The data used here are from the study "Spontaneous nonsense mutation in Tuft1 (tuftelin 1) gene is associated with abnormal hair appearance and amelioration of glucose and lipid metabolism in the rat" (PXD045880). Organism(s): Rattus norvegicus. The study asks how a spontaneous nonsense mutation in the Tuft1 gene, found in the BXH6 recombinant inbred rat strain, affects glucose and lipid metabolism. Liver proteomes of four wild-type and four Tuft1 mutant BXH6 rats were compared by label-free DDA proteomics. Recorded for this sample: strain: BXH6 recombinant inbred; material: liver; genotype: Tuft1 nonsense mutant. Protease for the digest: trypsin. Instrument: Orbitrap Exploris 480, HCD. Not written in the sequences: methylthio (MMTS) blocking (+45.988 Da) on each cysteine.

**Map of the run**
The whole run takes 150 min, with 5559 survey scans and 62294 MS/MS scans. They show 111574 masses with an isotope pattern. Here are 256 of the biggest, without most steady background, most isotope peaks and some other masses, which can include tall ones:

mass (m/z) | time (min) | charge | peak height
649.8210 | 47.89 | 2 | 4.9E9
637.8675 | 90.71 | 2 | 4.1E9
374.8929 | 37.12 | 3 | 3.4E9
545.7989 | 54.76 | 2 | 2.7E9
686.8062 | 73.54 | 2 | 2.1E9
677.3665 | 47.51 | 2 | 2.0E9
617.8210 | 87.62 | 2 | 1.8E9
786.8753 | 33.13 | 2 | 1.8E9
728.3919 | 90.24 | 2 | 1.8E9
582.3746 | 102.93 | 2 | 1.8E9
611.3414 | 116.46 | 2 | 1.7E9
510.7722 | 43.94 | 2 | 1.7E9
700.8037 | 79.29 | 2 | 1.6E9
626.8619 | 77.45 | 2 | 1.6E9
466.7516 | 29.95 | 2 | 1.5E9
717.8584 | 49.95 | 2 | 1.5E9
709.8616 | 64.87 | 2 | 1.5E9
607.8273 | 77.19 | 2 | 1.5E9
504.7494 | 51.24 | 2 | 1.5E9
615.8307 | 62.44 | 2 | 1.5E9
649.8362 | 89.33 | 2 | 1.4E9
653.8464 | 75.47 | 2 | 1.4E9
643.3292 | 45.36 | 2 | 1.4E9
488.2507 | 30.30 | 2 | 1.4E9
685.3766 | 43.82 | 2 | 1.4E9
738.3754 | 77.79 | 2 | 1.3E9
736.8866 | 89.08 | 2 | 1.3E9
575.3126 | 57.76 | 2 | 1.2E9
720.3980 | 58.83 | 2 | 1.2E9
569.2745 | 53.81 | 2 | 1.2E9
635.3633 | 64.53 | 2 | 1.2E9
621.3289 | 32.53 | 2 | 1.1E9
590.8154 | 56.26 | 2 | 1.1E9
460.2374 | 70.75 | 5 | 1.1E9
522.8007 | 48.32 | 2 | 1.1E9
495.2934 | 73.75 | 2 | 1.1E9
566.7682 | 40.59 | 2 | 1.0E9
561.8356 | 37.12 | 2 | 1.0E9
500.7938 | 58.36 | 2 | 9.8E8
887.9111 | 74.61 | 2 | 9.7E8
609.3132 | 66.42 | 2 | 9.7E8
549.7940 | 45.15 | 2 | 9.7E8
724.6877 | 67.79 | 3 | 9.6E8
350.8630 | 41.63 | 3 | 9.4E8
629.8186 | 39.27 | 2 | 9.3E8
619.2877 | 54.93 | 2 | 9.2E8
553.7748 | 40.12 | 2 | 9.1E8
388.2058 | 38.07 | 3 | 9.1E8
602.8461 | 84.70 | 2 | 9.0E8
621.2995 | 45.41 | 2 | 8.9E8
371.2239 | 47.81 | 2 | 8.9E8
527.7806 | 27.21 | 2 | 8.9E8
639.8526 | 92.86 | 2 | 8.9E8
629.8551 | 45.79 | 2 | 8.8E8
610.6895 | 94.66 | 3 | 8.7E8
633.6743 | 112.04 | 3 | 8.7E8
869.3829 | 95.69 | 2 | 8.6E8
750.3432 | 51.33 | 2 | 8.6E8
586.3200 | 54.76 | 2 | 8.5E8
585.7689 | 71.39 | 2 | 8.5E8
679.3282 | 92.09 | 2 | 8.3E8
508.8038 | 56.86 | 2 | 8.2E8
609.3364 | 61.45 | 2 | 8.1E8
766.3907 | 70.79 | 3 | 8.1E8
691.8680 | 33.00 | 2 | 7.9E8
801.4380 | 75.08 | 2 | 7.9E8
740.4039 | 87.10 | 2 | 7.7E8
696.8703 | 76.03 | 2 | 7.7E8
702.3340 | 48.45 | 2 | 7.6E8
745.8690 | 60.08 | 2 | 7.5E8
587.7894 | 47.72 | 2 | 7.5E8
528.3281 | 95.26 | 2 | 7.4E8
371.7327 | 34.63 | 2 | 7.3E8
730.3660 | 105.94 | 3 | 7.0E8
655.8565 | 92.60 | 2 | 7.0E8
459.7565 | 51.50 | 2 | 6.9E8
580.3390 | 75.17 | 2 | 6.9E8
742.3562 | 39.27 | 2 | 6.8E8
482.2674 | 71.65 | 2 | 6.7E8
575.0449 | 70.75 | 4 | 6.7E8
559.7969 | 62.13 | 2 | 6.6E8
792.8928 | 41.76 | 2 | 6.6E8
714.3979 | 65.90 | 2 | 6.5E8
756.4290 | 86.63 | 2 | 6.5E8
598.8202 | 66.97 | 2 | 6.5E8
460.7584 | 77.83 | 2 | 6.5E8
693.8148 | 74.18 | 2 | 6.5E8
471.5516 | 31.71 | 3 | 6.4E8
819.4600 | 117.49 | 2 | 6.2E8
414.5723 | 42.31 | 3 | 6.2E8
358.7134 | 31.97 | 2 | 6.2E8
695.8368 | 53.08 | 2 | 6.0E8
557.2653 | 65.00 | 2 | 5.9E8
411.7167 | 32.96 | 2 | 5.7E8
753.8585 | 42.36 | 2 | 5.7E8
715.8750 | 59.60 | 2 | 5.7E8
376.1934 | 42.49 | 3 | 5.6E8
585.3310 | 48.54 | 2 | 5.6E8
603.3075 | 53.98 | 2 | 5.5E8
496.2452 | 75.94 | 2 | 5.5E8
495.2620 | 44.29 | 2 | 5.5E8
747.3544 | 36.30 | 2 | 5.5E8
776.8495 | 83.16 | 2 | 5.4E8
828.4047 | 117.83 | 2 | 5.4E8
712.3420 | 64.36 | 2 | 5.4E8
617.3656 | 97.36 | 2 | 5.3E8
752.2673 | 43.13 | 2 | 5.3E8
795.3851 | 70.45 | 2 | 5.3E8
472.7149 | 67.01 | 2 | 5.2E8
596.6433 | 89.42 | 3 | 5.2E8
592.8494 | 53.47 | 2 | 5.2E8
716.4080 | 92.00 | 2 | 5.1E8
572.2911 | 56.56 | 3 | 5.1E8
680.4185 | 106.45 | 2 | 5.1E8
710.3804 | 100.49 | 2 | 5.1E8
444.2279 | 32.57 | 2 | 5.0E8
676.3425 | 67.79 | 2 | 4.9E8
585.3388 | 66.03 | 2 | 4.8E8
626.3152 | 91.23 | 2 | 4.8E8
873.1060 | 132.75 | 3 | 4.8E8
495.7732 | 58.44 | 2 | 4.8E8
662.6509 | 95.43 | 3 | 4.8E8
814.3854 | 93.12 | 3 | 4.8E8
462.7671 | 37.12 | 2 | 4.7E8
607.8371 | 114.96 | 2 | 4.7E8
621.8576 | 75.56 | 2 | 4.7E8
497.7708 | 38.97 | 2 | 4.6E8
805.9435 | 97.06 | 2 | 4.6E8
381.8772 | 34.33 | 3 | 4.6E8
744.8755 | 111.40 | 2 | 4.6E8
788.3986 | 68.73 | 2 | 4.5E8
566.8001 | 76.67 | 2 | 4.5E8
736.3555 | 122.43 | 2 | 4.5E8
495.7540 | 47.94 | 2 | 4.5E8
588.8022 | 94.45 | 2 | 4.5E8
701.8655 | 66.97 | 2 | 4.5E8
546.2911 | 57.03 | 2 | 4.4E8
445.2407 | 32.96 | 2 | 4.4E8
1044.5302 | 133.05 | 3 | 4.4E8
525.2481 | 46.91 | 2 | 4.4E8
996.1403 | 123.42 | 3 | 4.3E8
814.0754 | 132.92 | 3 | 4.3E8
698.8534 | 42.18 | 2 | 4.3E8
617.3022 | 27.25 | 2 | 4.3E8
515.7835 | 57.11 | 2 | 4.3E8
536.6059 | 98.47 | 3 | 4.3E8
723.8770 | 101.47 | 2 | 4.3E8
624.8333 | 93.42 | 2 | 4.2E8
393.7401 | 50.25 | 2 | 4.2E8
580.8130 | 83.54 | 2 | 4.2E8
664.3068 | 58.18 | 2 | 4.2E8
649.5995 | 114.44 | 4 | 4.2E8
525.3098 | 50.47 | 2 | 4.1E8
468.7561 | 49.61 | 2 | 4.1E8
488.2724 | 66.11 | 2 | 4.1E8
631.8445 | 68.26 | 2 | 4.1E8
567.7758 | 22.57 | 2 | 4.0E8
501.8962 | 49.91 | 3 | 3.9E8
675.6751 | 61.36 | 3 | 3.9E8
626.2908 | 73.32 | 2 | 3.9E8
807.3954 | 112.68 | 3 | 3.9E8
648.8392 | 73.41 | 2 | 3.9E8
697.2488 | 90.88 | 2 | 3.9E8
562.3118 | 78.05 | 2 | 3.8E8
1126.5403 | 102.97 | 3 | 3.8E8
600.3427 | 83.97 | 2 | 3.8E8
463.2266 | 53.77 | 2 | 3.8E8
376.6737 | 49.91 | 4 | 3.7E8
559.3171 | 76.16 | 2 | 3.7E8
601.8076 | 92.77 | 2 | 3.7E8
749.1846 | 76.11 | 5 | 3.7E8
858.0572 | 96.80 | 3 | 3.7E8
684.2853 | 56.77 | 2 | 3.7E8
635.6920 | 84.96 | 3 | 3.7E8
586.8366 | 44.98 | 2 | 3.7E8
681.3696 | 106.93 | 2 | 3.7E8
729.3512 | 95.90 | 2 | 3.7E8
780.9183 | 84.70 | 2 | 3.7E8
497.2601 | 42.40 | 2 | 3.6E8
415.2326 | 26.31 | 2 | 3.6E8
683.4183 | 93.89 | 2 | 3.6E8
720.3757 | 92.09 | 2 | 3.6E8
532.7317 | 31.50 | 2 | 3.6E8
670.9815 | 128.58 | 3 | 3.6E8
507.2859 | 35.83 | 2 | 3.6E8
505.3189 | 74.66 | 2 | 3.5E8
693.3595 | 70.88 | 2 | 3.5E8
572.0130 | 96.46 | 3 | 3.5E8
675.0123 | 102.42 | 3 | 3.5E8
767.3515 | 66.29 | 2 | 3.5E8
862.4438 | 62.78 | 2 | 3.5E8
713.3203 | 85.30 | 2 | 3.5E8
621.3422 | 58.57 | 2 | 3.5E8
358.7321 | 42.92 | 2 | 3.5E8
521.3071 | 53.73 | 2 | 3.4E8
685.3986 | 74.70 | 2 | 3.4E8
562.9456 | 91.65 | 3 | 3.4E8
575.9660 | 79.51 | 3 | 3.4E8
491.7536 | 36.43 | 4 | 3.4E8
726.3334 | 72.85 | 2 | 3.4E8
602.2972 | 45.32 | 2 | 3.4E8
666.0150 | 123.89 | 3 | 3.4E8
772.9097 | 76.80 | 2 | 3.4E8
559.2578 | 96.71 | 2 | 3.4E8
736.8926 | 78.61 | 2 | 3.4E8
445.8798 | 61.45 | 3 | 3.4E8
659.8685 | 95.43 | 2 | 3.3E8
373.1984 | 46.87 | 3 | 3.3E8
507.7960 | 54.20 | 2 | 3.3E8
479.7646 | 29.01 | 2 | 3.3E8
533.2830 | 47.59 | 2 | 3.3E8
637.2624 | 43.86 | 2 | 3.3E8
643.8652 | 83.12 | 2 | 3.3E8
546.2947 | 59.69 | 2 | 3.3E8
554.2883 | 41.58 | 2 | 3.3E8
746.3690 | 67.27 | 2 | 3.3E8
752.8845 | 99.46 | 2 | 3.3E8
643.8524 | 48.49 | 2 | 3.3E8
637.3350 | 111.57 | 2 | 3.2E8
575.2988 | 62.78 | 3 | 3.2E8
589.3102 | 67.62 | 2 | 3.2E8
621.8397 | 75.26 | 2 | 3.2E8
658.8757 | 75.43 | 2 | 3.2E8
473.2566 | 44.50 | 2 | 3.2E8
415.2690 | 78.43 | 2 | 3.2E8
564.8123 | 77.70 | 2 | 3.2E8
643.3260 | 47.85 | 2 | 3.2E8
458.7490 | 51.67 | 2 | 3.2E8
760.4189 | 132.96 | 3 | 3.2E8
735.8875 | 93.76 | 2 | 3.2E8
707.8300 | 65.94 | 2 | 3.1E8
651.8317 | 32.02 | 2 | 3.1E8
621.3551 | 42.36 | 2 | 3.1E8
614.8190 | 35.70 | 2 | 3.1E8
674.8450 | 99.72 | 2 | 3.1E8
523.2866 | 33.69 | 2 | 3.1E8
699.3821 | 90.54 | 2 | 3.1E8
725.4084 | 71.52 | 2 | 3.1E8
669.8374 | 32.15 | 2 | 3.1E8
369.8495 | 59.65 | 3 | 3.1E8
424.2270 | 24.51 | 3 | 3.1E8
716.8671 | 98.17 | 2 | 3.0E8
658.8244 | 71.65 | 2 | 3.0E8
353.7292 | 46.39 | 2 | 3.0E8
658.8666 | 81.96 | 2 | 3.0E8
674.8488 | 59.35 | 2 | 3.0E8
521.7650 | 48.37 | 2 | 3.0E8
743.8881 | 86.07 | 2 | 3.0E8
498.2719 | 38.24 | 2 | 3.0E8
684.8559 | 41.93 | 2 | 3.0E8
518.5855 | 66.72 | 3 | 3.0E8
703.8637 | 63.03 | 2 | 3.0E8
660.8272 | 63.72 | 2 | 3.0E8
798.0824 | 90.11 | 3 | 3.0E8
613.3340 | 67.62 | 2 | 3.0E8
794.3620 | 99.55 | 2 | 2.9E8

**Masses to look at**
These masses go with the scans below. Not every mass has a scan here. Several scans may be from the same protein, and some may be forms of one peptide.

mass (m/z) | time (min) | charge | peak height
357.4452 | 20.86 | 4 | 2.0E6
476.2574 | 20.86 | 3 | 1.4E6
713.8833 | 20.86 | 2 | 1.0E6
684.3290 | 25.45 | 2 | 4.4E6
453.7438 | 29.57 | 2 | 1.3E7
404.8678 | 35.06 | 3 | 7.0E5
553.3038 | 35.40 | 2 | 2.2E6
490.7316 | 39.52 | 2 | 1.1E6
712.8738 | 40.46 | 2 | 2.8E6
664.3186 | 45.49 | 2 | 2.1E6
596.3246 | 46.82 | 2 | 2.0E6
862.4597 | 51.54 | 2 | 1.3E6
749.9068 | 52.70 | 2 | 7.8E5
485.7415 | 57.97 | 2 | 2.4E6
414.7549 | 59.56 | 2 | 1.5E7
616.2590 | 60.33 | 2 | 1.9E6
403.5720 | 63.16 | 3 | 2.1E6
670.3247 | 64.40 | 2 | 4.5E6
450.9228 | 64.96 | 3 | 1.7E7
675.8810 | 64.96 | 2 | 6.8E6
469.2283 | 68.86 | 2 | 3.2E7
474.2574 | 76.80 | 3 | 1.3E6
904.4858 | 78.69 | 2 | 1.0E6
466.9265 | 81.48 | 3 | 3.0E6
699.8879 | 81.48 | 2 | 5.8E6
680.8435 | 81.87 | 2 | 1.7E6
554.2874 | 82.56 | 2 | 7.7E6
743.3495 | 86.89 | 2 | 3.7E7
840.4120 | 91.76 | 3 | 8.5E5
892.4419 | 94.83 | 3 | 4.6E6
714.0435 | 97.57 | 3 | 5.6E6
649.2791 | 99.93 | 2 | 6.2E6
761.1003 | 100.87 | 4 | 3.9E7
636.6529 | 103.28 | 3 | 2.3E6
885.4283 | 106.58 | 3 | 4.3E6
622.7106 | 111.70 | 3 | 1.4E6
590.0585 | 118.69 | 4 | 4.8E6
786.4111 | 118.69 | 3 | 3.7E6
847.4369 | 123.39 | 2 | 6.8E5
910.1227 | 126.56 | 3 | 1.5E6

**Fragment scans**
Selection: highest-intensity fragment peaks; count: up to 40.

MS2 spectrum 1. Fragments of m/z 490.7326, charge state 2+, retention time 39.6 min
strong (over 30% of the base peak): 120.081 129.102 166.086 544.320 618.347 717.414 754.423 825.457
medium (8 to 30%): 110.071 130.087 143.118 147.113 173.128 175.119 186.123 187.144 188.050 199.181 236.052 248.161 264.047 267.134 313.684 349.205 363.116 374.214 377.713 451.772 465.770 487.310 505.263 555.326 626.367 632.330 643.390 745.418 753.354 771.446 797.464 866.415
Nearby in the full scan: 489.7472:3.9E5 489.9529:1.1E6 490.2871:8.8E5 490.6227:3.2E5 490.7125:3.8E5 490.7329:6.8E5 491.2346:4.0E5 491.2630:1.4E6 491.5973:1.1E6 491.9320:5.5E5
ID: NCVLEQTK - very high
Peak identities: 147.113 = y1, 248.161 = y2, 505.263 = y4, 618.347 = y5, 717.414 = y6, 866.415 = y7, 264.047 = b2, 363.116 = b3, 129.102 = y1-H2O, 130.087 = y1-NH3, 236.052 = a2
Likely interfering peptide: TRPTVAAGAVGLAQR [z=3] - 175.119 = y1, 374.214 = y3, 544.320 = y5, 555.326 = b5, 626.367 = b6, 643.390 = y6, 754.423 = b8, 771.446 = y8, 825.457 = b9

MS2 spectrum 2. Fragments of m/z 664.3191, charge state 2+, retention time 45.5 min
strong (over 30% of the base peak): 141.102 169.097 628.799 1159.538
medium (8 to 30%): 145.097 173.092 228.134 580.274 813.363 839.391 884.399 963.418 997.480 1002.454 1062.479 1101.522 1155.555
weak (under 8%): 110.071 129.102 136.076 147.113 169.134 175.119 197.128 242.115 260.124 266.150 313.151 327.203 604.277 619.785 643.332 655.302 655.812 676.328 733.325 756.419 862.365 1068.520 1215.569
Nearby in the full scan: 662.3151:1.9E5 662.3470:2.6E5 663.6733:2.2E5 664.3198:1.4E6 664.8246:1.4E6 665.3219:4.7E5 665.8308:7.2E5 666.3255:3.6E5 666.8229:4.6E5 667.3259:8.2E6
ID: APPVTEEEWNR - very high
Peak identities: 175.119 = y1, 604.277 = y4, 733.325 = y5, 862.365 = y6, 963.418 = y7, 1062.479 = y8, 1159.538 = y9, 580.274 = y9 2+, 628.799 = y10 2+, 169.097 = b2, 266.150 = b3, 619.785 = y10-H2O 2+, 141.102 = a2, 655.812 = precursor-NH3 2+, 169.134 = PV-CO internal, 197.128 = PV internal
Likely interfering peptide: INVYYNEATGGK [z=2] - 147.113 = y1, 228.134 = b2, 327.203 = b3, 676.328 = y7, 839.391 = y8, 1002.454 = y9, 1101.522 = y10, 1215.569 = y11

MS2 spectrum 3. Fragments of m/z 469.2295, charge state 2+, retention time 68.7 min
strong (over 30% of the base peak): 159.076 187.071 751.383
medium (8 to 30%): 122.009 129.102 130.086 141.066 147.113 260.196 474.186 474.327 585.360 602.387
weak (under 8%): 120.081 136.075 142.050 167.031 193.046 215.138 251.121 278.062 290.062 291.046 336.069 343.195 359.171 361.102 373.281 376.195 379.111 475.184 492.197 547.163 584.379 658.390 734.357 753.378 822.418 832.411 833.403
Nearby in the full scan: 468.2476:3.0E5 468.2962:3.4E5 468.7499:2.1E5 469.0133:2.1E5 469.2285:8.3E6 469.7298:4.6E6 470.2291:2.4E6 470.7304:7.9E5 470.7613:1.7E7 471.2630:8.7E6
ID: DACQTLLK - very high
Peak identities: 147.113 = y1, 260.196 = y2, 373.281 = y3, 474.327 = y4, 602.387 = y5, 751.383 = y6, 376.195 = y6 2+, 822.418 = y7, 187.071 = b2, 336.069 = b3, 129.102 = y1-H2O, 130.086 = y1-NH3, 584.379 = y5-H2O, 585.360 = y5-NH3, 734.357 = y6-NH3, 547.163 = b5-H2O, 159.076 = a2, 215.138 = TL internal, 278.062 = CQ internal, 343.195 = QTL internal, 361.102 = CQT-H2O internal, 379.111 = CQT internal, 492.197 = CQTL internal

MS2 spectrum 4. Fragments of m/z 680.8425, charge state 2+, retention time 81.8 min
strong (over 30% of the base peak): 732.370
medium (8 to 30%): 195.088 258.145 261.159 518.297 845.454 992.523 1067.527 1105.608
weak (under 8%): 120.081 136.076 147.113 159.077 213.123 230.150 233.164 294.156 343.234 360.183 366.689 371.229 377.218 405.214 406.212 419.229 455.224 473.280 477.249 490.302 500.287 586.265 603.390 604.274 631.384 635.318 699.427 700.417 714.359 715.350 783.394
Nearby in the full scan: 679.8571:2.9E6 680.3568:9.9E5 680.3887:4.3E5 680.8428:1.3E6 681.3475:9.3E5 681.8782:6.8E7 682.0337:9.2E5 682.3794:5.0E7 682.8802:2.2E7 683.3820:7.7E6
ID: GHVPLLAVCDYK - high
Peak identities: 147.113 = y1, 1067.527 = y9, 195.088 = b2, 294.156 = b3, 136.076 = immonium Y

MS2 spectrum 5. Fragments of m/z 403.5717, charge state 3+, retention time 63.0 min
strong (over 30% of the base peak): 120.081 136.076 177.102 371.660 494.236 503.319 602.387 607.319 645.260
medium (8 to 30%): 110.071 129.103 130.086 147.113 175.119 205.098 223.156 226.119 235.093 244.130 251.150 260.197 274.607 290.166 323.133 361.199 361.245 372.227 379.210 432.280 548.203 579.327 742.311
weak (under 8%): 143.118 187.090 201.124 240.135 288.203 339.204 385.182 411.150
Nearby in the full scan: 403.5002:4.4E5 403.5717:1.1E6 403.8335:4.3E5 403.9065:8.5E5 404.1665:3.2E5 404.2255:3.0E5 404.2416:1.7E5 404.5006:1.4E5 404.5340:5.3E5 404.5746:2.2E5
ID: HIQDIVAATLK - very high
Peak identities: 147.113 = y1, 260.197 = y2, 361.245 = y3, 432.280 = y4, 503.319 = y5, 602.387 = y6, 251.150 = b2, 379.210 = b3, 494.236 = b4, 607.319 = b5, 129.103 = y1-H2O, 130.086 = y1-NH3, 361.199 = b3-H2O, 223.156 = a2, 579.327 = a5, 226.119 = AAT-H2O internal, 244.130 = AAT internal, 110.071 = immonium H

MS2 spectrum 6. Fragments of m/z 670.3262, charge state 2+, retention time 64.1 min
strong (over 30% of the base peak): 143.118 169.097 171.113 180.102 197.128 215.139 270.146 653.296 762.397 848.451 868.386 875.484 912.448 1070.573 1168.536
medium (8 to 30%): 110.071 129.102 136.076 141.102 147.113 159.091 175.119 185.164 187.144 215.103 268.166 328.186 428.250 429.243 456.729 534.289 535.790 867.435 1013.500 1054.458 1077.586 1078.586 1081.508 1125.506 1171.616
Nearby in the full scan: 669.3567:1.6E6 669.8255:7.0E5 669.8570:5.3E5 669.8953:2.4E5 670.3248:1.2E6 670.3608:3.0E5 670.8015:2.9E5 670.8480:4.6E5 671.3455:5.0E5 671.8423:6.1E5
ID: LTAWTNPDFM[+15.9949]K - very high
Peak identities: 147.113 = y1, 653.296 = y5, 868.386 = y7, 1054.458 = y8, 1125.506 = y9, 215.139 = b2, 129.102 = y1-H2O, 197.128 = b2-H2O, 268.166 = b3-H2O, 187.144 = a2, 159.091 = immonium W

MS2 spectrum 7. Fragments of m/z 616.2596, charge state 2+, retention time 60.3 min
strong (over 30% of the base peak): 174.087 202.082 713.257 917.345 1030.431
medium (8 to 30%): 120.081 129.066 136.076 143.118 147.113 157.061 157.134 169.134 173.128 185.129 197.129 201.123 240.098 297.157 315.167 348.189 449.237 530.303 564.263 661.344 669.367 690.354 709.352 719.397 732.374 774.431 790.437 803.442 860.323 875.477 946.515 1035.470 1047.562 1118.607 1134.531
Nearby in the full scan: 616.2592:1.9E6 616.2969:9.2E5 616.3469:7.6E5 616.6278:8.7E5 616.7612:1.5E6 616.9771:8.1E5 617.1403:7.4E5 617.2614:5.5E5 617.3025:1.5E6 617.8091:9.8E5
ID: NSLGFCDTNSK - very high
Peak identities: 147.113 = y1, 348.189 = y3, 449.237 = y4, 564.263 = y5, 713.257 = y6, 860.323 = y7, 917.345 = y8, 1030.431 = y9, 202.082 = b2, 315.167 = b3, 297.157 = b3-H2O, 174.087 = a2, 173.128 = SL-CO internal, 201.123 = SL internal, 120.081 = immonium F
Likely interfering peptide: IATATLMLQNR [z=2] - 185.129 = b2, 530.303 = y4, 661.344 = y5, 774.431 = y6, 875.477 = y7, 946.515 = y8, 1047.562 = y9

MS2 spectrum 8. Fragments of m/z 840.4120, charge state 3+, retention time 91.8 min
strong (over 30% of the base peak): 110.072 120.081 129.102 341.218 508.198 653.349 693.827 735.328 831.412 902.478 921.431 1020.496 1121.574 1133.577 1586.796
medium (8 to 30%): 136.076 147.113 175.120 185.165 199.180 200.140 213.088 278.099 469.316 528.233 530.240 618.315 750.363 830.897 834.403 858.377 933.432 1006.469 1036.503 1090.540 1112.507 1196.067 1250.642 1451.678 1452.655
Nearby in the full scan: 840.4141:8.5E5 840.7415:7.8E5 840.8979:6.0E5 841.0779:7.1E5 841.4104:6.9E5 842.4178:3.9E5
ID: KCPDSDLKPQEVLVSVNIPCSR - high
Peak identities: 175.120 = y1, 508.198 = y4, 735.328 = y6, 834.403 = y7, 921.431 = y8, 1020.496 = y9, 1133.577 = y10, 1586.796 = y14, 1121.574 = y20 2+, 1196.067 = y21 2+, 278.099 = b2, 933.432 = b8, 693.827 = b12 2+, 750.363 = b13 2+, 213.088 = PD internal, 528.233 = PDSDL internal

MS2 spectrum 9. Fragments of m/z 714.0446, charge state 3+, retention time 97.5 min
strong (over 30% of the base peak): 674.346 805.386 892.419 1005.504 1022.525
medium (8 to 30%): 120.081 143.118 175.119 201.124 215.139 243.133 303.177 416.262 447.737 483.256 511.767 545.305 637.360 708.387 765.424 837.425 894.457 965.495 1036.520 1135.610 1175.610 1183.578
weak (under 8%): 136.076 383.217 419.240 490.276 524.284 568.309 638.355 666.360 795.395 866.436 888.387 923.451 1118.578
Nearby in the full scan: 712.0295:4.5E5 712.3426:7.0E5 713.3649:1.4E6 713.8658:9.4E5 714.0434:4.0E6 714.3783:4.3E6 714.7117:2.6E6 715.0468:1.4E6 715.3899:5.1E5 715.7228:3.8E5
ID: VPAQQLQEAGILSMEELQR - high or PVAQQLQEAGILSMEELQR - very low
Peak identities for the first candidate: 175.119 = y1, 303.177 = y2, 416.262 = y3, 545.305 = y4, 674.346 = y5, 805.386 = y6, 892.419 = y7, 1005.504 = y8, 1118.578 = y9, 1175.610 = y10, 524.284 = b5, 637.360 = b6, 765.424 = b7, 894.457 = b8, 965.495 = b9, 1022.525 = b10, 1135.610 = b11, 201.124 = LS internal, 215.139 = EL-CO internal, 243.133 = EL internal, 666.360 = PAQQLQ internal

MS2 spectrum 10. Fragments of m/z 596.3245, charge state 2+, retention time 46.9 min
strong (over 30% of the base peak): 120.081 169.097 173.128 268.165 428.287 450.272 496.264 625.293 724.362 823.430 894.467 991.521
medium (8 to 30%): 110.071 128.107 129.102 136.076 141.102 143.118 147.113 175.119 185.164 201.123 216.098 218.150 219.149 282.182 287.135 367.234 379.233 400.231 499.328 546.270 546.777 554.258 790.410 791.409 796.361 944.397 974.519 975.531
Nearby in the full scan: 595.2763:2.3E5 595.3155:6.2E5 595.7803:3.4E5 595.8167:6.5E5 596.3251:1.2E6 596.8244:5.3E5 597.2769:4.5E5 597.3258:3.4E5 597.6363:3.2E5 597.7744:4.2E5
ID: VTPAVVAYSER - very high
Peak identities: 175.119 = y1, 554.258 = y4, 625.293 = y5, 724.362 = y6, 823.430 = y7, 894.467 = y8, 991.521 = y9, 496.264 = y9 2+, 201.123 = b2, 287.135 = y2-NH3, 450.272 = b5-H2O, 173.128 = a2, 141.102 = PA-CO internal, 169.097 = PA internal, 268.165 = PAV internal, 367.234 = PAVV internal, 136.076 = immonium Y

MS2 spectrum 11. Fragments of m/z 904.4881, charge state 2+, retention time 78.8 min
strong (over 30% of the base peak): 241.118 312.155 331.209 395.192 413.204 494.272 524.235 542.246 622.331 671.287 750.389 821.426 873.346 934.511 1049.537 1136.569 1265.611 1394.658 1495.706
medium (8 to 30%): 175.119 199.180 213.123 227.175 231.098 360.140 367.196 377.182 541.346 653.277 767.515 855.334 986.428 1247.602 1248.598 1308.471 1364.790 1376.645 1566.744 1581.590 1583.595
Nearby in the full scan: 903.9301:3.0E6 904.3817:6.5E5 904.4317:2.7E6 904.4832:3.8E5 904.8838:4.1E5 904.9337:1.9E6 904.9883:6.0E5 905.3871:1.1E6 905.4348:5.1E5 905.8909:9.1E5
ID: NSQNPNSEAVLLPVAVR - high
Peak identities: 175.119 = y1, 541.346 = y5, 767.515 = y7, 1364.790 = y13

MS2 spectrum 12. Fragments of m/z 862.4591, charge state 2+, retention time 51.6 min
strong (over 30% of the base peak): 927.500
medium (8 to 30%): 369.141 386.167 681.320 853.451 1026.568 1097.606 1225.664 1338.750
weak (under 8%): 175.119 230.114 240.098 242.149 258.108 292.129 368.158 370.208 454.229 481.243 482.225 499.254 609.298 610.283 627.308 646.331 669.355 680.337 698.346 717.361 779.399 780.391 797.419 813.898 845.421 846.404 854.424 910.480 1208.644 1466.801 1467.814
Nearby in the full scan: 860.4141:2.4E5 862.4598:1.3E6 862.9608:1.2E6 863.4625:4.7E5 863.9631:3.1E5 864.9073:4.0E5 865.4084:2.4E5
ID: QEQIQAVPIANSQAAR - very high
Peak identities: 175.119 = y1, 646.331 = y6, 717.361 = y7, 927.500 = y9, 1026.568 = y10, 1097.606 = y11, 1225.664 = y12, 1338.750 = y13, 1466.801 = y14, 258.108 = b2, 386.167 = b3, 499.254 = b4, 627.308 = b5, 698.346 = b6, 797.419 = b7, 910.480 = y9-NH3, 1208.644 = y12-NH3, 240.098 = b2-H2O, 368.158 = b3-H2O, 369.141 = b3-NH3, 481.243 = b4-H2O, 482.225 = b4-NH3, 609.298 = b5-H2O, 610.283 = b5-NH3, 680.337 = b6-H2O, 681.320 = b6-NH3, 779.399 = b7-H2O, 780.391 = b7-NH3, 230.114 = a2, 853.451 = precursor-H2O 2+, 242.149 = QI internal, 370.208 = QIQ internal, 1467.814 = y14 isotope

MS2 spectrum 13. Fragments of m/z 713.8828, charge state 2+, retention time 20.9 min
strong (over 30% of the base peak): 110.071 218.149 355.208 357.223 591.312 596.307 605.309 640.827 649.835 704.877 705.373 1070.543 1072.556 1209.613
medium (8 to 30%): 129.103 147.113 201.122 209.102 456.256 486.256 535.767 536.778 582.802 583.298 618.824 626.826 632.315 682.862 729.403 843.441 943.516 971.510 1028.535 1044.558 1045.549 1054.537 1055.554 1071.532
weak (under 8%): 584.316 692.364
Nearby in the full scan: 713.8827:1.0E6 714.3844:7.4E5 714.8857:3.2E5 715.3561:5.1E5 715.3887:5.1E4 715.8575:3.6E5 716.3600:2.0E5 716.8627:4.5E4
ID: LSRPFQNQTHAK - very high
Peak identities: 147.113 = y1, 218.149 = y2, 355.208 = y3, 456.256 = y4, 584.316 = y5, 1070.543 = y9, 535.767 = y9 2+, 201.122 = b2, 357.223 = b3, 729.403 = b6, 843.441 = b7, 971.510 = b8, 486.256 = b8 2+, 1072.556 = b9, 536.778 = b9 2+, 1209.613 = b10, 605.309 = b10 2+, 640.827 = b11 2+, 129.103 = y1-H2O, 1054.537 = b9-H2O, 596.307 = b10-H2O 2+, 632.315 = b11-NH3 2+, 1044.558 = a9, 704.877 = precursor-H2O 2+, 705.373 = precursor-NH3 2+, 209.102 = HA internal, 110.071 = immonium H

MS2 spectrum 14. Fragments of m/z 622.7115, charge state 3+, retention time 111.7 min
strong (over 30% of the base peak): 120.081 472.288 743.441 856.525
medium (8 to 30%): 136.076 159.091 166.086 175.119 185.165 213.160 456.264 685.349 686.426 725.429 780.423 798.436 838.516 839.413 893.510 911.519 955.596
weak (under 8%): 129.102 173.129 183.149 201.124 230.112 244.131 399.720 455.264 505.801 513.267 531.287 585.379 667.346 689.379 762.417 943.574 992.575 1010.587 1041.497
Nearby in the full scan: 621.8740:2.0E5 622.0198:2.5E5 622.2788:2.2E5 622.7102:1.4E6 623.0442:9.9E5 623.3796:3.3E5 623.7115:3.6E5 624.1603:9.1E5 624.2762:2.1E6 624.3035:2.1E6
ID: QTLSTPGIIVLGTIPISR - very high
Peak identities: 175.119 = y1, 472.288 = y4, 686.426 = y6, 743.441 = y7, 856.525 = y8, 955.596 = y9, 230.112 = b2, 685.349 = b7, 798.436 = b8, 911.519 = b9, 1010.587 = b10, 455.264 = y4-NH3, 725.429 = y7-H2O, 838.516 = y8-H2O, 513.267 = b5-H2O, 667.346 = b7-H2O, 780.423 = b8-H2O, 893.510 = b9-H2O, 992.575 = b10-H2O, 173.129 = LS-CO internal, 185.165 = IV-CO internal, 201.124 = LS internal, 213.160 = IV internal

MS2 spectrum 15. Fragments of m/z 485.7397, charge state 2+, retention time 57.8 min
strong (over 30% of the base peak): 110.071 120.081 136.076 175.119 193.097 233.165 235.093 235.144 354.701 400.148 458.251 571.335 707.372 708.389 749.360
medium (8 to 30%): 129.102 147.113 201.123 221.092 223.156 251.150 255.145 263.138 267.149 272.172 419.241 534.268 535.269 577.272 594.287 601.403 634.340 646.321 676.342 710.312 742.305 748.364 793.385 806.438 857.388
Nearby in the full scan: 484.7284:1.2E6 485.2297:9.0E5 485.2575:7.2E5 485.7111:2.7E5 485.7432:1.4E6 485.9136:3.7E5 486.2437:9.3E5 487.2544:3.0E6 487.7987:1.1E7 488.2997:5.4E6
ID: IFTEWM[+15.9949]K - high
Peak identities: 147.113 = y1, 710.312 = y5, 857.388 = y6, 129.102 = y1-H2O, 646.321 = y5-CH4SO, 793.385 = y6-CH4SO, 233.165 = a2, 120.081 = immonium F

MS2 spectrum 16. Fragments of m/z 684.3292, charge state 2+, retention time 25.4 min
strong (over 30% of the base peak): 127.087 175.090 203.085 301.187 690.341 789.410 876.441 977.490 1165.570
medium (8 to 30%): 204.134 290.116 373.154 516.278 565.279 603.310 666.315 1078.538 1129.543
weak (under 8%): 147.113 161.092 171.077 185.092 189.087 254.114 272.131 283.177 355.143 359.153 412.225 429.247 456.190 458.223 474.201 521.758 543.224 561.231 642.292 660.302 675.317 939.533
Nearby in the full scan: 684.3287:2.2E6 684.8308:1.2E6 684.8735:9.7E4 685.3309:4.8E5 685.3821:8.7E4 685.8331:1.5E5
ID: AMSTTSVSSSQPGK - very high
Peak identities: 147.113 = y1, 204.134 = y2, 301.187 = y3, 429.247 = y4, 516.278 = y5, 603.310 = y6, 690.341 = y7, 789.410 = y8, 876.441 = y9, 977.490 = y10, 1078.538 = y11, 1165.570 = y12, 203.085 = b2, 290.116 = b3, 283.177 = y3-H2O, 373.154 = b4-H2O, 474.201 = b5-H2O, 561.231 = b6-H2O, 660.302 = b7-H2O, 175.090 = a2, 675.317 = precursor-H2O 2+, 161.092 = ST-CO internal, 171.077 = ST-H2O internal, 189.087 = ST internal

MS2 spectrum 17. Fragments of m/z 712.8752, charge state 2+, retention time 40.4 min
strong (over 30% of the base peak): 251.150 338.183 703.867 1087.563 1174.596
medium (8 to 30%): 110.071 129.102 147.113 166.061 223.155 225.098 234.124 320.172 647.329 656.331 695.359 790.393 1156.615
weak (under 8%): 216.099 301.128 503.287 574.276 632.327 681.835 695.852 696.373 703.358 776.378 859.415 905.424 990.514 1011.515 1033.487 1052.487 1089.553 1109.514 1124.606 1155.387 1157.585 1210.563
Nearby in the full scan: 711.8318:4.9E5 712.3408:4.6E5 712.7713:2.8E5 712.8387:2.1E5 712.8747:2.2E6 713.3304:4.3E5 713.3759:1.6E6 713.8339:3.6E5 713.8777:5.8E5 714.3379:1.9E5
ID: LHSPSLSAEENLK - very high
Peak identities: 147.113 = y1, 503.287 = y4, 632.327 = y5, 703.358 = y6, 790.393 = y7, 990.514 = y9, 1087.563 = y10, 1174.596 = y11, 656.331 = y12 2+, 251.150 = b2, 338.183 = b3, 129.102 = y1-H2O, 647.329 = y12-H2O 2+, 320.172 = b3-H2O, 1033.487 = b10-H2O, 574.276 = b11-H2O 2+, 223.155 = a2, 703.867 = precursor-H2O 2+, 225.098 = HS internal, 110.071 = immonium H

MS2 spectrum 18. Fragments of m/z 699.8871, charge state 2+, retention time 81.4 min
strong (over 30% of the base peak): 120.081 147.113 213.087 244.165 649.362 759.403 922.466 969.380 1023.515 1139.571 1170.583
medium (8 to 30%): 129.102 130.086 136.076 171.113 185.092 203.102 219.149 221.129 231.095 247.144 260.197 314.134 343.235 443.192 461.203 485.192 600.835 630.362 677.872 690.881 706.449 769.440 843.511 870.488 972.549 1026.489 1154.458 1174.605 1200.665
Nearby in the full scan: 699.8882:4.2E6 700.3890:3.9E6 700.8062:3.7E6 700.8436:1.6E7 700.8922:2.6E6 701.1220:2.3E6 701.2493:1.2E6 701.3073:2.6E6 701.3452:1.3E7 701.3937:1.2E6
ID: TPDLEHSVFLLK - very high
Peak identities: 147.113 = y1, 260.197 = y2, 706.449 = y6, 843.511 = y7, 972.549 = y8, 1200.665 = y10, 600.835 = y10 2+, 649.362 = y11 2+, 314.134 = b3, 1026.489 = b9, 1139.571 = b10, 129.102 = y1-H2O, 130.086 = y1-NH3, 171.113 = a2, 690.881 = precursor-H2O 2+, 120.081 = immonium F
Likely interfering peptide: ETFTYEWTVPK [z=2] - 244.165 = y2, 343.235 = y3, 630.362 = y5, 759.403 = y6, 922.466 = y7, 1023.515 = y8, 1170.583 = y9

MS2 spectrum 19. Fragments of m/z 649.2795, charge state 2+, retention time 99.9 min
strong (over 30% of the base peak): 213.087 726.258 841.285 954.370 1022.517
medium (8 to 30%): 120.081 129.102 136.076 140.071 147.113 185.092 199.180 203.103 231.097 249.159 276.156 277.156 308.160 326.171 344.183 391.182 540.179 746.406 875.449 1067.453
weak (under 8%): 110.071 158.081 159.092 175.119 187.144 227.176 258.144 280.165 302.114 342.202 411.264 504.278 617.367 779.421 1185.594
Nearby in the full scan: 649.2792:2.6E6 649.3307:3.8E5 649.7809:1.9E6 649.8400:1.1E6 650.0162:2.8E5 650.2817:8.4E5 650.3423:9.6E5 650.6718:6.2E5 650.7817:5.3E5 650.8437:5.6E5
ID: ETLIDWCDEK - very high
Peak identities: 147.113 = y1, 276.156 = y2, 391.182 = y3, 540.179 = y4, 726.258 = y5, 841.285 = y6, 954.370 = y7, 1067.453 = y8, 231.097 = b2, 344.183 = b3, 129.102 = y1-H2O, 258.144 = y2-H2O, 213.087 = b2-H2O, 326.171 = b3-H2O, 203.103 = a2, 199.180 = LI-CO internal, 227.176 = LI internal, 302.114 = DW internal, 342.202 = LID internal, 159.092 = immonium W
Likely interfering peptide: LYFEELSLER [z=2] - 175.119 = y1, 277.156 = b2, 504.278 = y4, 746.406 = y6, 875.449 = y7, 1022.517 = y8

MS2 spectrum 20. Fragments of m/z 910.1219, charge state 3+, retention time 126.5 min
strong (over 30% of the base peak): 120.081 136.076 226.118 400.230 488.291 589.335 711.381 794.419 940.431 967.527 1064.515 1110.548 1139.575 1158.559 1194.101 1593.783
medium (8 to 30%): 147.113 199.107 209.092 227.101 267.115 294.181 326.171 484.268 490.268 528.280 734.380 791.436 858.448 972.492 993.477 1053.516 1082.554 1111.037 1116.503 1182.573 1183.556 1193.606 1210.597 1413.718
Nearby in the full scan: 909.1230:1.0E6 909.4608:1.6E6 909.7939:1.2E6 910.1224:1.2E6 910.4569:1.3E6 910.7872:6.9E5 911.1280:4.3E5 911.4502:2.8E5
ID: DNDVLLHWAPVEEAGDPTQIFFSK - high
Peak identities: 147.113 = y1, 528.280 = y4, 967.527 = y8, 484.268 = y8 2+, 1082.554 = y9, 1139.575 = y10, 1210.597 = y11, 993.477 = b8, 1064.515 = b9, 326.171 = PVE internal, 490.268 = TQIF internal, 120.081 = immonium F

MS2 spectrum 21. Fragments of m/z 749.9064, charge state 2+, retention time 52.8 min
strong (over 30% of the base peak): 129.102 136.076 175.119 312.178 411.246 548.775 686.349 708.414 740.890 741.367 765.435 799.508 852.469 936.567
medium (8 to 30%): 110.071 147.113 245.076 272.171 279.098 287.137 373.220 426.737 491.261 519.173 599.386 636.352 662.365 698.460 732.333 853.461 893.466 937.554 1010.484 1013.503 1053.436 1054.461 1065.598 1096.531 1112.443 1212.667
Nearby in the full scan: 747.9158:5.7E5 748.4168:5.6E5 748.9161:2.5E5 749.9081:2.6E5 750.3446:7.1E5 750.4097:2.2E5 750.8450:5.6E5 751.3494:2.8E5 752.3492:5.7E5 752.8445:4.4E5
ID: SAQFEHTVLITPR - very high
Peak identities: 175.119 = y1, 272.171 = y2, 373.220 = y3, 599.386 = y5, 698.460 = y6, 799.508 = y7, 936.567 = y8, 1065.598 = y9, 1212.667 = y10, 287.137 = b3, 1013.503 = b9, 662.365 = y11-NH3 2+, 740.890 = precursor-H2O 2+, 110.071 = immonium H

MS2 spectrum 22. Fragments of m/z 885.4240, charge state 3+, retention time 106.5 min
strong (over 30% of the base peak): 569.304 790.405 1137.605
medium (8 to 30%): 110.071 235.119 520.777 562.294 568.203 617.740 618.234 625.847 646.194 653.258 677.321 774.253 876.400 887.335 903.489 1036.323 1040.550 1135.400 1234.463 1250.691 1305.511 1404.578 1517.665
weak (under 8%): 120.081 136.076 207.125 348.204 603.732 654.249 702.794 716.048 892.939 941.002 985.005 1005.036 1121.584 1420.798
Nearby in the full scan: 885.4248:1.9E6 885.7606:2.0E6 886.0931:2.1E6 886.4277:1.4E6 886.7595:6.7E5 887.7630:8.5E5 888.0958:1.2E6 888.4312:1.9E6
ID: TCEEHQLCVVAVLPHILDTGATGR - very high
Peak identities: 562.294 = y6, 677.321 = y7, 790.405 = y8, 903.489 = y9, 1040.550 = y10, 520.777 = y10 2+, 1137.605 = y11, 569.304 = y11 2+, 1250.691 = y12, 625.847 = y12 2+, 1420.798 = y14, 941.002 = y18 2+, 1005.036 = y19 2+, 646.194 = b5, 774.253 = b6, 887.335 = b7, 1036.323 = b8, 1135.400 = b9, 568.203 = b9 2+, 1234.463 = b10, 617.740 = b10 2+, 1305.511 = b11, 653.258 = b11 2+, 1404.578 = b12, 702.794 = b12 2+, 1517.665 = b13, 876.400 = b15 2+, 207.125 = PH-CO internal, 235.119 = PH internal, 348.204 = LPH internal, 110.071 = immonium H

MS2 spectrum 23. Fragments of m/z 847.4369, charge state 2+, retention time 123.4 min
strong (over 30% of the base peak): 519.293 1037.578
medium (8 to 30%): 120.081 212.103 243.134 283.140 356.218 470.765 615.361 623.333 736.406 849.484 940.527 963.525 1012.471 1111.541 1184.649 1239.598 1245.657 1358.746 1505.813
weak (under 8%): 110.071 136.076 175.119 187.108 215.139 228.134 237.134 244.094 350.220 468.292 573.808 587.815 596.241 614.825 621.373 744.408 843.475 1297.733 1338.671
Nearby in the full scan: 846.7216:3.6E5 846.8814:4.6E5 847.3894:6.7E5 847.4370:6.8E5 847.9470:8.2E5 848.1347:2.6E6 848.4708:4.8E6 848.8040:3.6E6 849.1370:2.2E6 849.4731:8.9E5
ID: ELLVQVCQFSNVLR - high
Peak identities: 175.119 = y1, 1012.471 = y8, 1111.541 = y9, 1239.598 = y10, 1338.671 = y11, 243.134 = b2, 356.218 = b3, 215.139 = a2, 120.081 = immonium F

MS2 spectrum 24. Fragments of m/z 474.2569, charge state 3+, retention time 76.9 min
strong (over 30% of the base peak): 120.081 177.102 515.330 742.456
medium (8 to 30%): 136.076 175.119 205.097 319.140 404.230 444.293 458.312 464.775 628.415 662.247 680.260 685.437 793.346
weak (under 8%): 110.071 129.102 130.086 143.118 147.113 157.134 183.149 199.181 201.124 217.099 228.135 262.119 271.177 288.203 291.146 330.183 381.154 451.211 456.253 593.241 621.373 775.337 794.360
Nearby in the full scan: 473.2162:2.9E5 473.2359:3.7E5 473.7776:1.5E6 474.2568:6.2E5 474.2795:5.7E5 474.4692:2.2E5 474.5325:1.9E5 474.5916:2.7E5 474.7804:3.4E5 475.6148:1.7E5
ID: HQDPDSLIAGVLR - very high
Peak identities: 175.119 = y1, 288.203 = y2, 444.293 = y4, 515.330 = y5, 628.415 = y6, 381.154 = b3, 680.260 = b6, 793.346 = b7, 271.177 = y2-NH3, 662.247 = b6-H2O, 775.337 = b7-H2O, 228.135 = AGV internal, 110.071 = immonium H
Likely interfering peptide: GFGGIGGILR [z=2] - 205.097 = b2, 262.119 = b3, 319.140 = b4, 685.437 = y7, 742.456 = y8

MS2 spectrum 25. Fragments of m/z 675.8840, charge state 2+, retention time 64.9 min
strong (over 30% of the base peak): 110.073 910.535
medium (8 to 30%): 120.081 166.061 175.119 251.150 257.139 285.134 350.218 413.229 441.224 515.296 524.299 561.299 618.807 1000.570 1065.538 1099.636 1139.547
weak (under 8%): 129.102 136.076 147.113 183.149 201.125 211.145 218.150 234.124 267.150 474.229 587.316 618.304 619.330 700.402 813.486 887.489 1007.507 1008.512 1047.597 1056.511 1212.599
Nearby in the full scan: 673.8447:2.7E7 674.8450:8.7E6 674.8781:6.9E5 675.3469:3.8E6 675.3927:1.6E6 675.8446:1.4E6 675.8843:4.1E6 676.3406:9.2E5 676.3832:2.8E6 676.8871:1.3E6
ID: GVFHPIIISPDR - very high
Peak identities: 175.119 = y1, 474.229 = y4, 587.316 = y5, 700.402 = y6, 813.486 = y7, 910.535 = y8, 1047.597 = y9, 524.299 = y9 2+, 441.224 = b4, 515.296 = y9-H2O 2+, 129.102 = a2, 413.229 = a4, 183.149 = PI-CO internal, 201.125 = IS internal, 211.145 = PI internal, 257.139 = FH-CO internal, 285.134 = FH internal, 110.073 = immonium H, 120.081 = immonium F

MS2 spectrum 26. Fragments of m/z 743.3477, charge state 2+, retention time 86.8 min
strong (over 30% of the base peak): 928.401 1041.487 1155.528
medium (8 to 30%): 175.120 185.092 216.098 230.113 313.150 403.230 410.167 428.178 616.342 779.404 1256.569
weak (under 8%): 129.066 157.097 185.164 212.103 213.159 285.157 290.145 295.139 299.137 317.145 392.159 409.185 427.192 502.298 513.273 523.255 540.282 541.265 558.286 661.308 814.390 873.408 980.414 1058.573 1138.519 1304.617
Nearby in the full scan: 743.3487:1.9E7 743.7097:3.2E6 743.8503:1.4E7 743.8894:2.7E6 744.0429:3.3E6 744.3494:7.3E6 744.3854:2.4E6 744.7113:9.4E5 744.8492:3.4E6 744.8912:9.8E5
ID: GATTNICYNVLDR - very high
Peak identities: 175.120 = y1, 290.145 = y2, 403.230 = y3, 502.298 = y4, 616.342 = y5, 779.404 = y6, 928.401 = y7, 1041.487 = y8, 1155.528 = y9, 1256.569 = y10, 129.066 = b2, 230.113 = b3, 558.286 = b6, 212.103 = b3-H2O, 313.150 = b4-H2O, 427.192 = b5-H2O, 428.178 = b5-NH3, 540.282 = b6-H2O, 541.265 = b6-NH3, 185.164 = VL-CO internal, 213.159 = VL internal, 216.098 = TN internal, 299.137 = TTN-H2O internal, 317.145 = TTN internal

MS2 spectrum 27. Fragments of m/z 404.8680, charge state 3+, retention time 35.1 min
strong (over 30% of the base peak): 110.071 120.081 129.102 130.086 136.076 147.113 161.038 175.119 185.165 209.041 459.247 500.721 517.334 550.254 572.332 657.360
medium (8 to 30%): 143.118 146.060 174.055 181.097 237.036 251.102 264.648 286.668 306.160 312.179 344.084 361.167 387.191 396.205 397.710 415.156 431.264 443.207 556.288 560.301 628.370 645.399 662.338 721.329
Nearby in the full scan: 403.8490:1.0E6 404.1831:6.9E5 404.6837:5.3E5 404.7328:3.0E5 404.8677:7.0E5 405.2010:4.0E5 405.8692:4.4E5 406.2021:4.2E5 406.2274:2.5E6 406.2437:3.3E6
ID: IVCGHPEGGGLK - very high
Peak identities: 147.113 = y1, 431.264 = y5, 560.301 = y6, 657.360 = y7, 397.710 = y8 2+, 500.721 = y10 2+, 550.254 = y11 2+, 129.102 = y1-H2O, 130.086 = y1-NH3, 185.165 = a2, 344.084 = CGH internal, 110.071 = immonium H

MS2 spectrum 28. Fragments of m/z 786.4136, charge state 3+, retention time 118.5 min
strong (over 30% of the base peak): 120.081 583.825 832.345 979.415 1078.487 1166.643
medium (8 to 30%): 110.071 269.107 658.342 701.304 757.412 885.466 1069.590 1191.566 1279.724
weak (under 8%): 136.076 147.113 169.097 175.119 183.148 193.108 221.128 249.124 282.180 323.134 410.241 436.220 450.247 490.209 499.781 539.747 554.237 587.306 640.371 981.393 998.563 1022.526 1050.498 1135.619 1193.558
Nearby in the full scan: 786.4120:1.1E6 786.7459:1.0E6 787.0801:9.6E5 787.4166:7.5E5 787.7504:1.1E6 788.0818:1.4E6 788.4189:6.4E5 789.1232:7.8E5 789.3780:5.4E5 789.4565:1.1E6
ID: HMLGDFMFVIPALQVAHFQR - high
Peak identities: 175.119 = y1, 450.247 = y3, 587.306 = y4, 658.342 = y5, 757.412 = y6, 885.466 = y7, 998.563 = y8, 499.781 = y8 2+, 1069.590 = y9, 1166.643 = y10, 583.825 = y10 2+, 1279.724 = y11, 640.371 = y11 2+, 269.107 = b2, 554.237 = b5, 701.304 = b6, 832.345 = b7, 979.415 = b8, 490.209 = b8 2+, 1078.487 = b9, 539.747 = b9 2+, 1191.566 = b10, 169.097 = PA internal, 282.180 = IPA internal, 410.241 = PALQ internal, 110.071 = immonium H, 120.081 = immonium F

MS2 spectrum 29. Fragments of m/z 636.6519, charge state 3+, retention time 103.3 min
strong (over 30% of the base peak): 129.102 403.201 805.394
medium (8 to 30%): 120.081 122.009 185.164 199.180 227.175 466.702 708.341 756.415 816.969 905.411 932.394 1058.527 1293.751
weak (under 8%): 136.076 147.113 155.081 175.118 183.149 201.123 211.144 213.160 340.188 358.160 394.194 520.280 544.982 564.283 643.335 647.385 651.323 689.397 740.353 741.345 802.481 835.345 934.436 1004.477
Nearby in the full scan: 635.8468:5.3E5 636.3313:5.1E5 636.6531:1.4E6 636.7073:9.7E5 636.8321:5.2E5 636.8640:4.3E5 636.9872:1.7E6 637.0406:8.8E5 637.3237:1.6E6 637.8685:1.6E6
ID: LLEETGICVVPGSGFGQR - very high
Peak identities: 175.118 = y1, 564.283 = y5, 651.323 = y6, 708.341 = y7, 805.394 = y8, 403.201 = y8 2+, 227.175 = b2, 643.335 = b6, 756.415 = b7, 905.411 = b8, 1004.477 = b9, 394.194 = y8-H2O 2+, 199.180 = a2, 155.081 = PG internal, 120.081 = immonium F

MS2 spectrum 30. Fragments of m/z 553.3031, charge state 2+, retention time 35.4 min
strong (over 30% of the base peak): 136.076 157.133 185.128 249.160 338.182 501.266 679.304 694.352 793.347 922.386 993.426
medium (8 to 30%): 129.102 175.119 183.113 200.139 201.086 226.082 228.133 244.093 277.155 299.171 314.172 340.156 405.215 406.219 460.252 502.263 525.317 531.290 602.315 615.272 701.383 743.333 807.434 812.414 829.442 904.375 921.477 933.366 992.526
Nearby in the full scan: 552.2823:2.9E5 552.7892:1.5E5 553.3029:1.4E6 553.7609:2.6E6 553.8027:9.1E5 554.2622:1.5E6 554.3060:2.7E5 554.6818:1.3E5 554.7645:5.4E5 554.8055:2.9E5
ID: LANIYAAQNK - very high
Peak identities: 460.252 = y4, 531.290 = y5, 694.352 = y6, 807.434 = y7, 921.477 = y8, 992.526 = y9, 185.128 = b2, 299.171 = b3, 129.102 = y1-H2O, 157.133 = a2, 136.076 = immonium Y

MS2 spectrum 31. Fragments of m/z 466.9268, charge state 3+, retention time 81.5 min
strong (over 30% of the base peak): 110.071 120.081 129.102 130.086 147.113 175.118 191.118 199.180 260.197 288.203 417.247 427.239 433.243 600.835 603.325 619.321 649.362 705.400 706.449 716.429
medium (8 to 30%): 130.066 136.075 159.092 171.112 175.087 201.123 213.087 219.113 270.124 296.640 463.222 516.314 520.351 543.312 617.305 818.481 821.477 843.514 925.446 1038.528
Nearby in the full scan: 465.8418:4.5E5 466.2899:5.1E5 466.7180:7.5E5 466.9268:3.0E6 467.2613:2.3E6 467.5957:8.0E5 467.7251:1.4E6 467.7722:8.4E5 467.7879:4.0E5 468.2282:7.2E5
Same neutral mass as scan 18, in a different charge state and at about the same time. Recurring here: that scan's y1, y2, y6, y7, y10 2+ and y11 2+.
ID: TPDLEHSVFLLK - very high
Peak identities: 147.113 = y1, 260.197 = y2, 520.351 = y4, 706.449 = y6, 843.514 = y7, 600.835 = y10 2+, 649.362 = y11 2+, 433.243 = y11 3+, 129.102 = y1-H2O, 130.086 = y1-NH3, 171.112 = a2, 110.071 = immonium H, 120.081 = immonium F

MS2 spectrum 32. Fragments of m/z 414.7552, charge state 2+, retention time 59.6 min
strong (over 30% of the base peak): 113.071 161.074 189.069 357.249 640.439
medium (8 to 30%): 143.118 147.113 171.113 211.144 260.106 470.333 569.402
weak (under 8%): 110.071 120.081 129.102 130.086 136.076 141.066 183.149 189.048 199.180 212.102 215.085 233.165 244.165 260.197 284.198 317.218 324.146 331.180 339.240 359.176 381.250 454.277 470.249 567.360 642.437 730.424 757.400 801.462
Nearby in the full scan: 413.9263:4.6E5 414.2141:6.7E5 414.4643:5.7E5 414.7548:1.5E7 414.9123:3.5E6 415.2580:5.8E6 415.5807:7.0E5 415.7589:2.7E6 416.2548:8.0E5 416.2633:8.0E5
ID: GMAVIPLK - very high
Peak identities: 147.113 = y1, 260.197 = y2, 357.249 = y3, 470.333 = y4, 569.402 = y5, 640.439 = y6, 189.069 = b2, 260.106 = b3, 359.176 = b4, 129.102 = y1-H2O, 130.086 = y1-NH3, 339.240 = y3-H2O, 161.074 = a2, 331.180 = a4, 183.149 = IP-CO internal, 211.144 = IP internal, 381.250 = AVIP internal
Likely interfering peptide: LGLGTAYIHGIK [z=3] - 171.113 = b2, 284.198 = b3, 317.218 = y3, 454.277 = y4, 567.360 = y5, 730.424 = y6, 801.462 = y7

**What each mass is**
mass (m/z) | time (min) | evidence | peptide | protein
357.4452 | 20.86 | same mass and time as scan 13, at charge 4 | LSRPFQNQTHAK | Mapk9 (or a close relative)
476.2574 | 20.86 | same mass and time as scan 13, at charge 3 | LSRPFQNQTHAK | Mapk9 (or a close relative)
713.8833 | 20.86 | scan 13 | LSRPFQNQTHAK | Mapk9 (or a close relative)
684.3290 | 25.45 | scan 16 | AMSTTSVSSSQPGK | Dbnl
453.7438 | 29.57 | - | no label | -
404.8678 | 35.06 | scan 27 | IVCGHPEGGGLK | Abca1
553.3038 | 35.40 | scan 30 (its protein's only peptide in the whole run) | LANIYAAQNK | Ttc19 (rests on one peptide)
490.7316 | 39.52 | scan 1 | NCVLEQTK | Itga2b
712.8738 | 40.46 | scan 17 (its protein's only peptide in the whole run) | LHSPSLSAEENLK | Pts (rests on one peptide)
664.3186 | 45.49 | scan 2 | APPVTEEEWNR | Tbc1d17
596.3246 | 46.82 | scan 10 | VTPAVVAYSER | Hspa14
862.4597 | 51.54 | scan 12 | QEQIQAVPIANSQAAR | Plec
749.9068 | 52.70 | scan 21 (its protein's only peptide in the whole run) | SAQFEHTVLITPR | Metap1d (rests on one peptide)
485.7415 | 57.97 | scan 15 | IFTEWM[+15.9949]K | Acss2
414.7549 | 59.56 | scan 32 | GMAVIPLK | Aox1
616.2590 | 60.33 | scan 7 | NSLGFCDTNSK | C1qa
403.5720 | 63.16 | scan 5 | HIQDIVAATLK | Aox1
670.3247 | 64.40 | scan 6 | LTAWTNPDFM[+15.9949]K | Serpinb9
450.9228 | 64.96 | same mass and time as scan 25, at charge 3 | GVFHPIIISPDR | Aox1
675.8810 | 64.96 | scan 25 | GVFHPIIISPDR | Aox1
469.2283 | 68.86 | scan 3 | DACQTLLK | Aox1
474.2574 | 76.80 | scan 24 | HQDPDSLIAGVLR | Tbc1d17
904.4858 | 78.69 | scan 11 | NSQNPNSEAVLLPVAVR | Itga2b
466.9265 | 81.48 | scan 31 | TPDLEHSVFLLK | Apool
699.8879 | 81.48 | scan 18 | TPDLEHSVFLLK | Apool
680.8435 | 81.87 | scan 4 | GHVPLLAVCDYK | Plec
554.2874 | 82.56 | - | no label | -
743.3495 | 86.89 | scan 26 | GATTNICYNVLDR | Acss2
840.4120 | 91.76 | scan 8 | KCPDSDLKPQEVLVSVNIPCSR | Aox1
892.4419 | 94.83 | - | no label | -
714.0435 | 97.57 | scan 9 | VPAQQLQEAGILSMEELQR | Plec
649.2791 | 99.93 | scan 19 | ETLIDWCDEK | Gphn
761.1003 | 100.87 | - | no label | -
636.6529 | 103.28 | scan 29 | LLEETGICVVPGSGFGQR | Gpt2
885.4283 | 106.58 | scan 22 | TCEEHQLCVVAVLPHILDTGATGR | Pdia6
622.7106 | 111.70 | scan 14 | QTLSTPGIIVLGTIPISR | Ntpcr
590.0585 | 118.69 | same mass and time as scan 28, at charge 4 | HMLGDFMFVIPALQVAHFQR | Ces2a
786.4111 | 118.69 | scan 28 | HMLGDFMFVIPALQVAHFQR | Ces2a
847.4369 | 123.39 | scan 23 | ELLVQVCQFSNVLR | Acss2
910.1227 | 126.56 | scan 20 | DNDVLLHWAPVEEAGDPTQIFFSK | Tbc1d17

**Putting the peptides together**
- Scans 1 and 11: 2 peptides of Integrin alpha-IIb (Itga2b, A0A8I6GGN2). These scans cover residues 502-509 and 757-773 of its 1037 residues.
- Scans 2, 20 and 24: 3 peptides of TBC1 domain family member 17 (Tbc1d17, A6JAS9). These scans cover residues 24-36, 41-64 and 279-289 of its 646 residues.
- Scans 3, 5, 8, 25 and 32: 5 peptides of Aldehyde oxidase 1 (Aox1, Q9Z0U5). These scans cover residues 278-289, 398-419, 775-785, 1001-1008 and 1096-1103 of its 1333 residues.
- Scans 4, 9 and 12: 3 peptides of Plectin (Plec, P30427). These scans cover residues 945-956, 1370-1385 and 2793-2811 of its 4687 residues.
- Scans 15, 23 and 26: 3 peptides of Propionate--CoA ligase (Acss2, A0A8I6GJ11). These scans cover residues 105-124 and 154-167 of its 728 residues.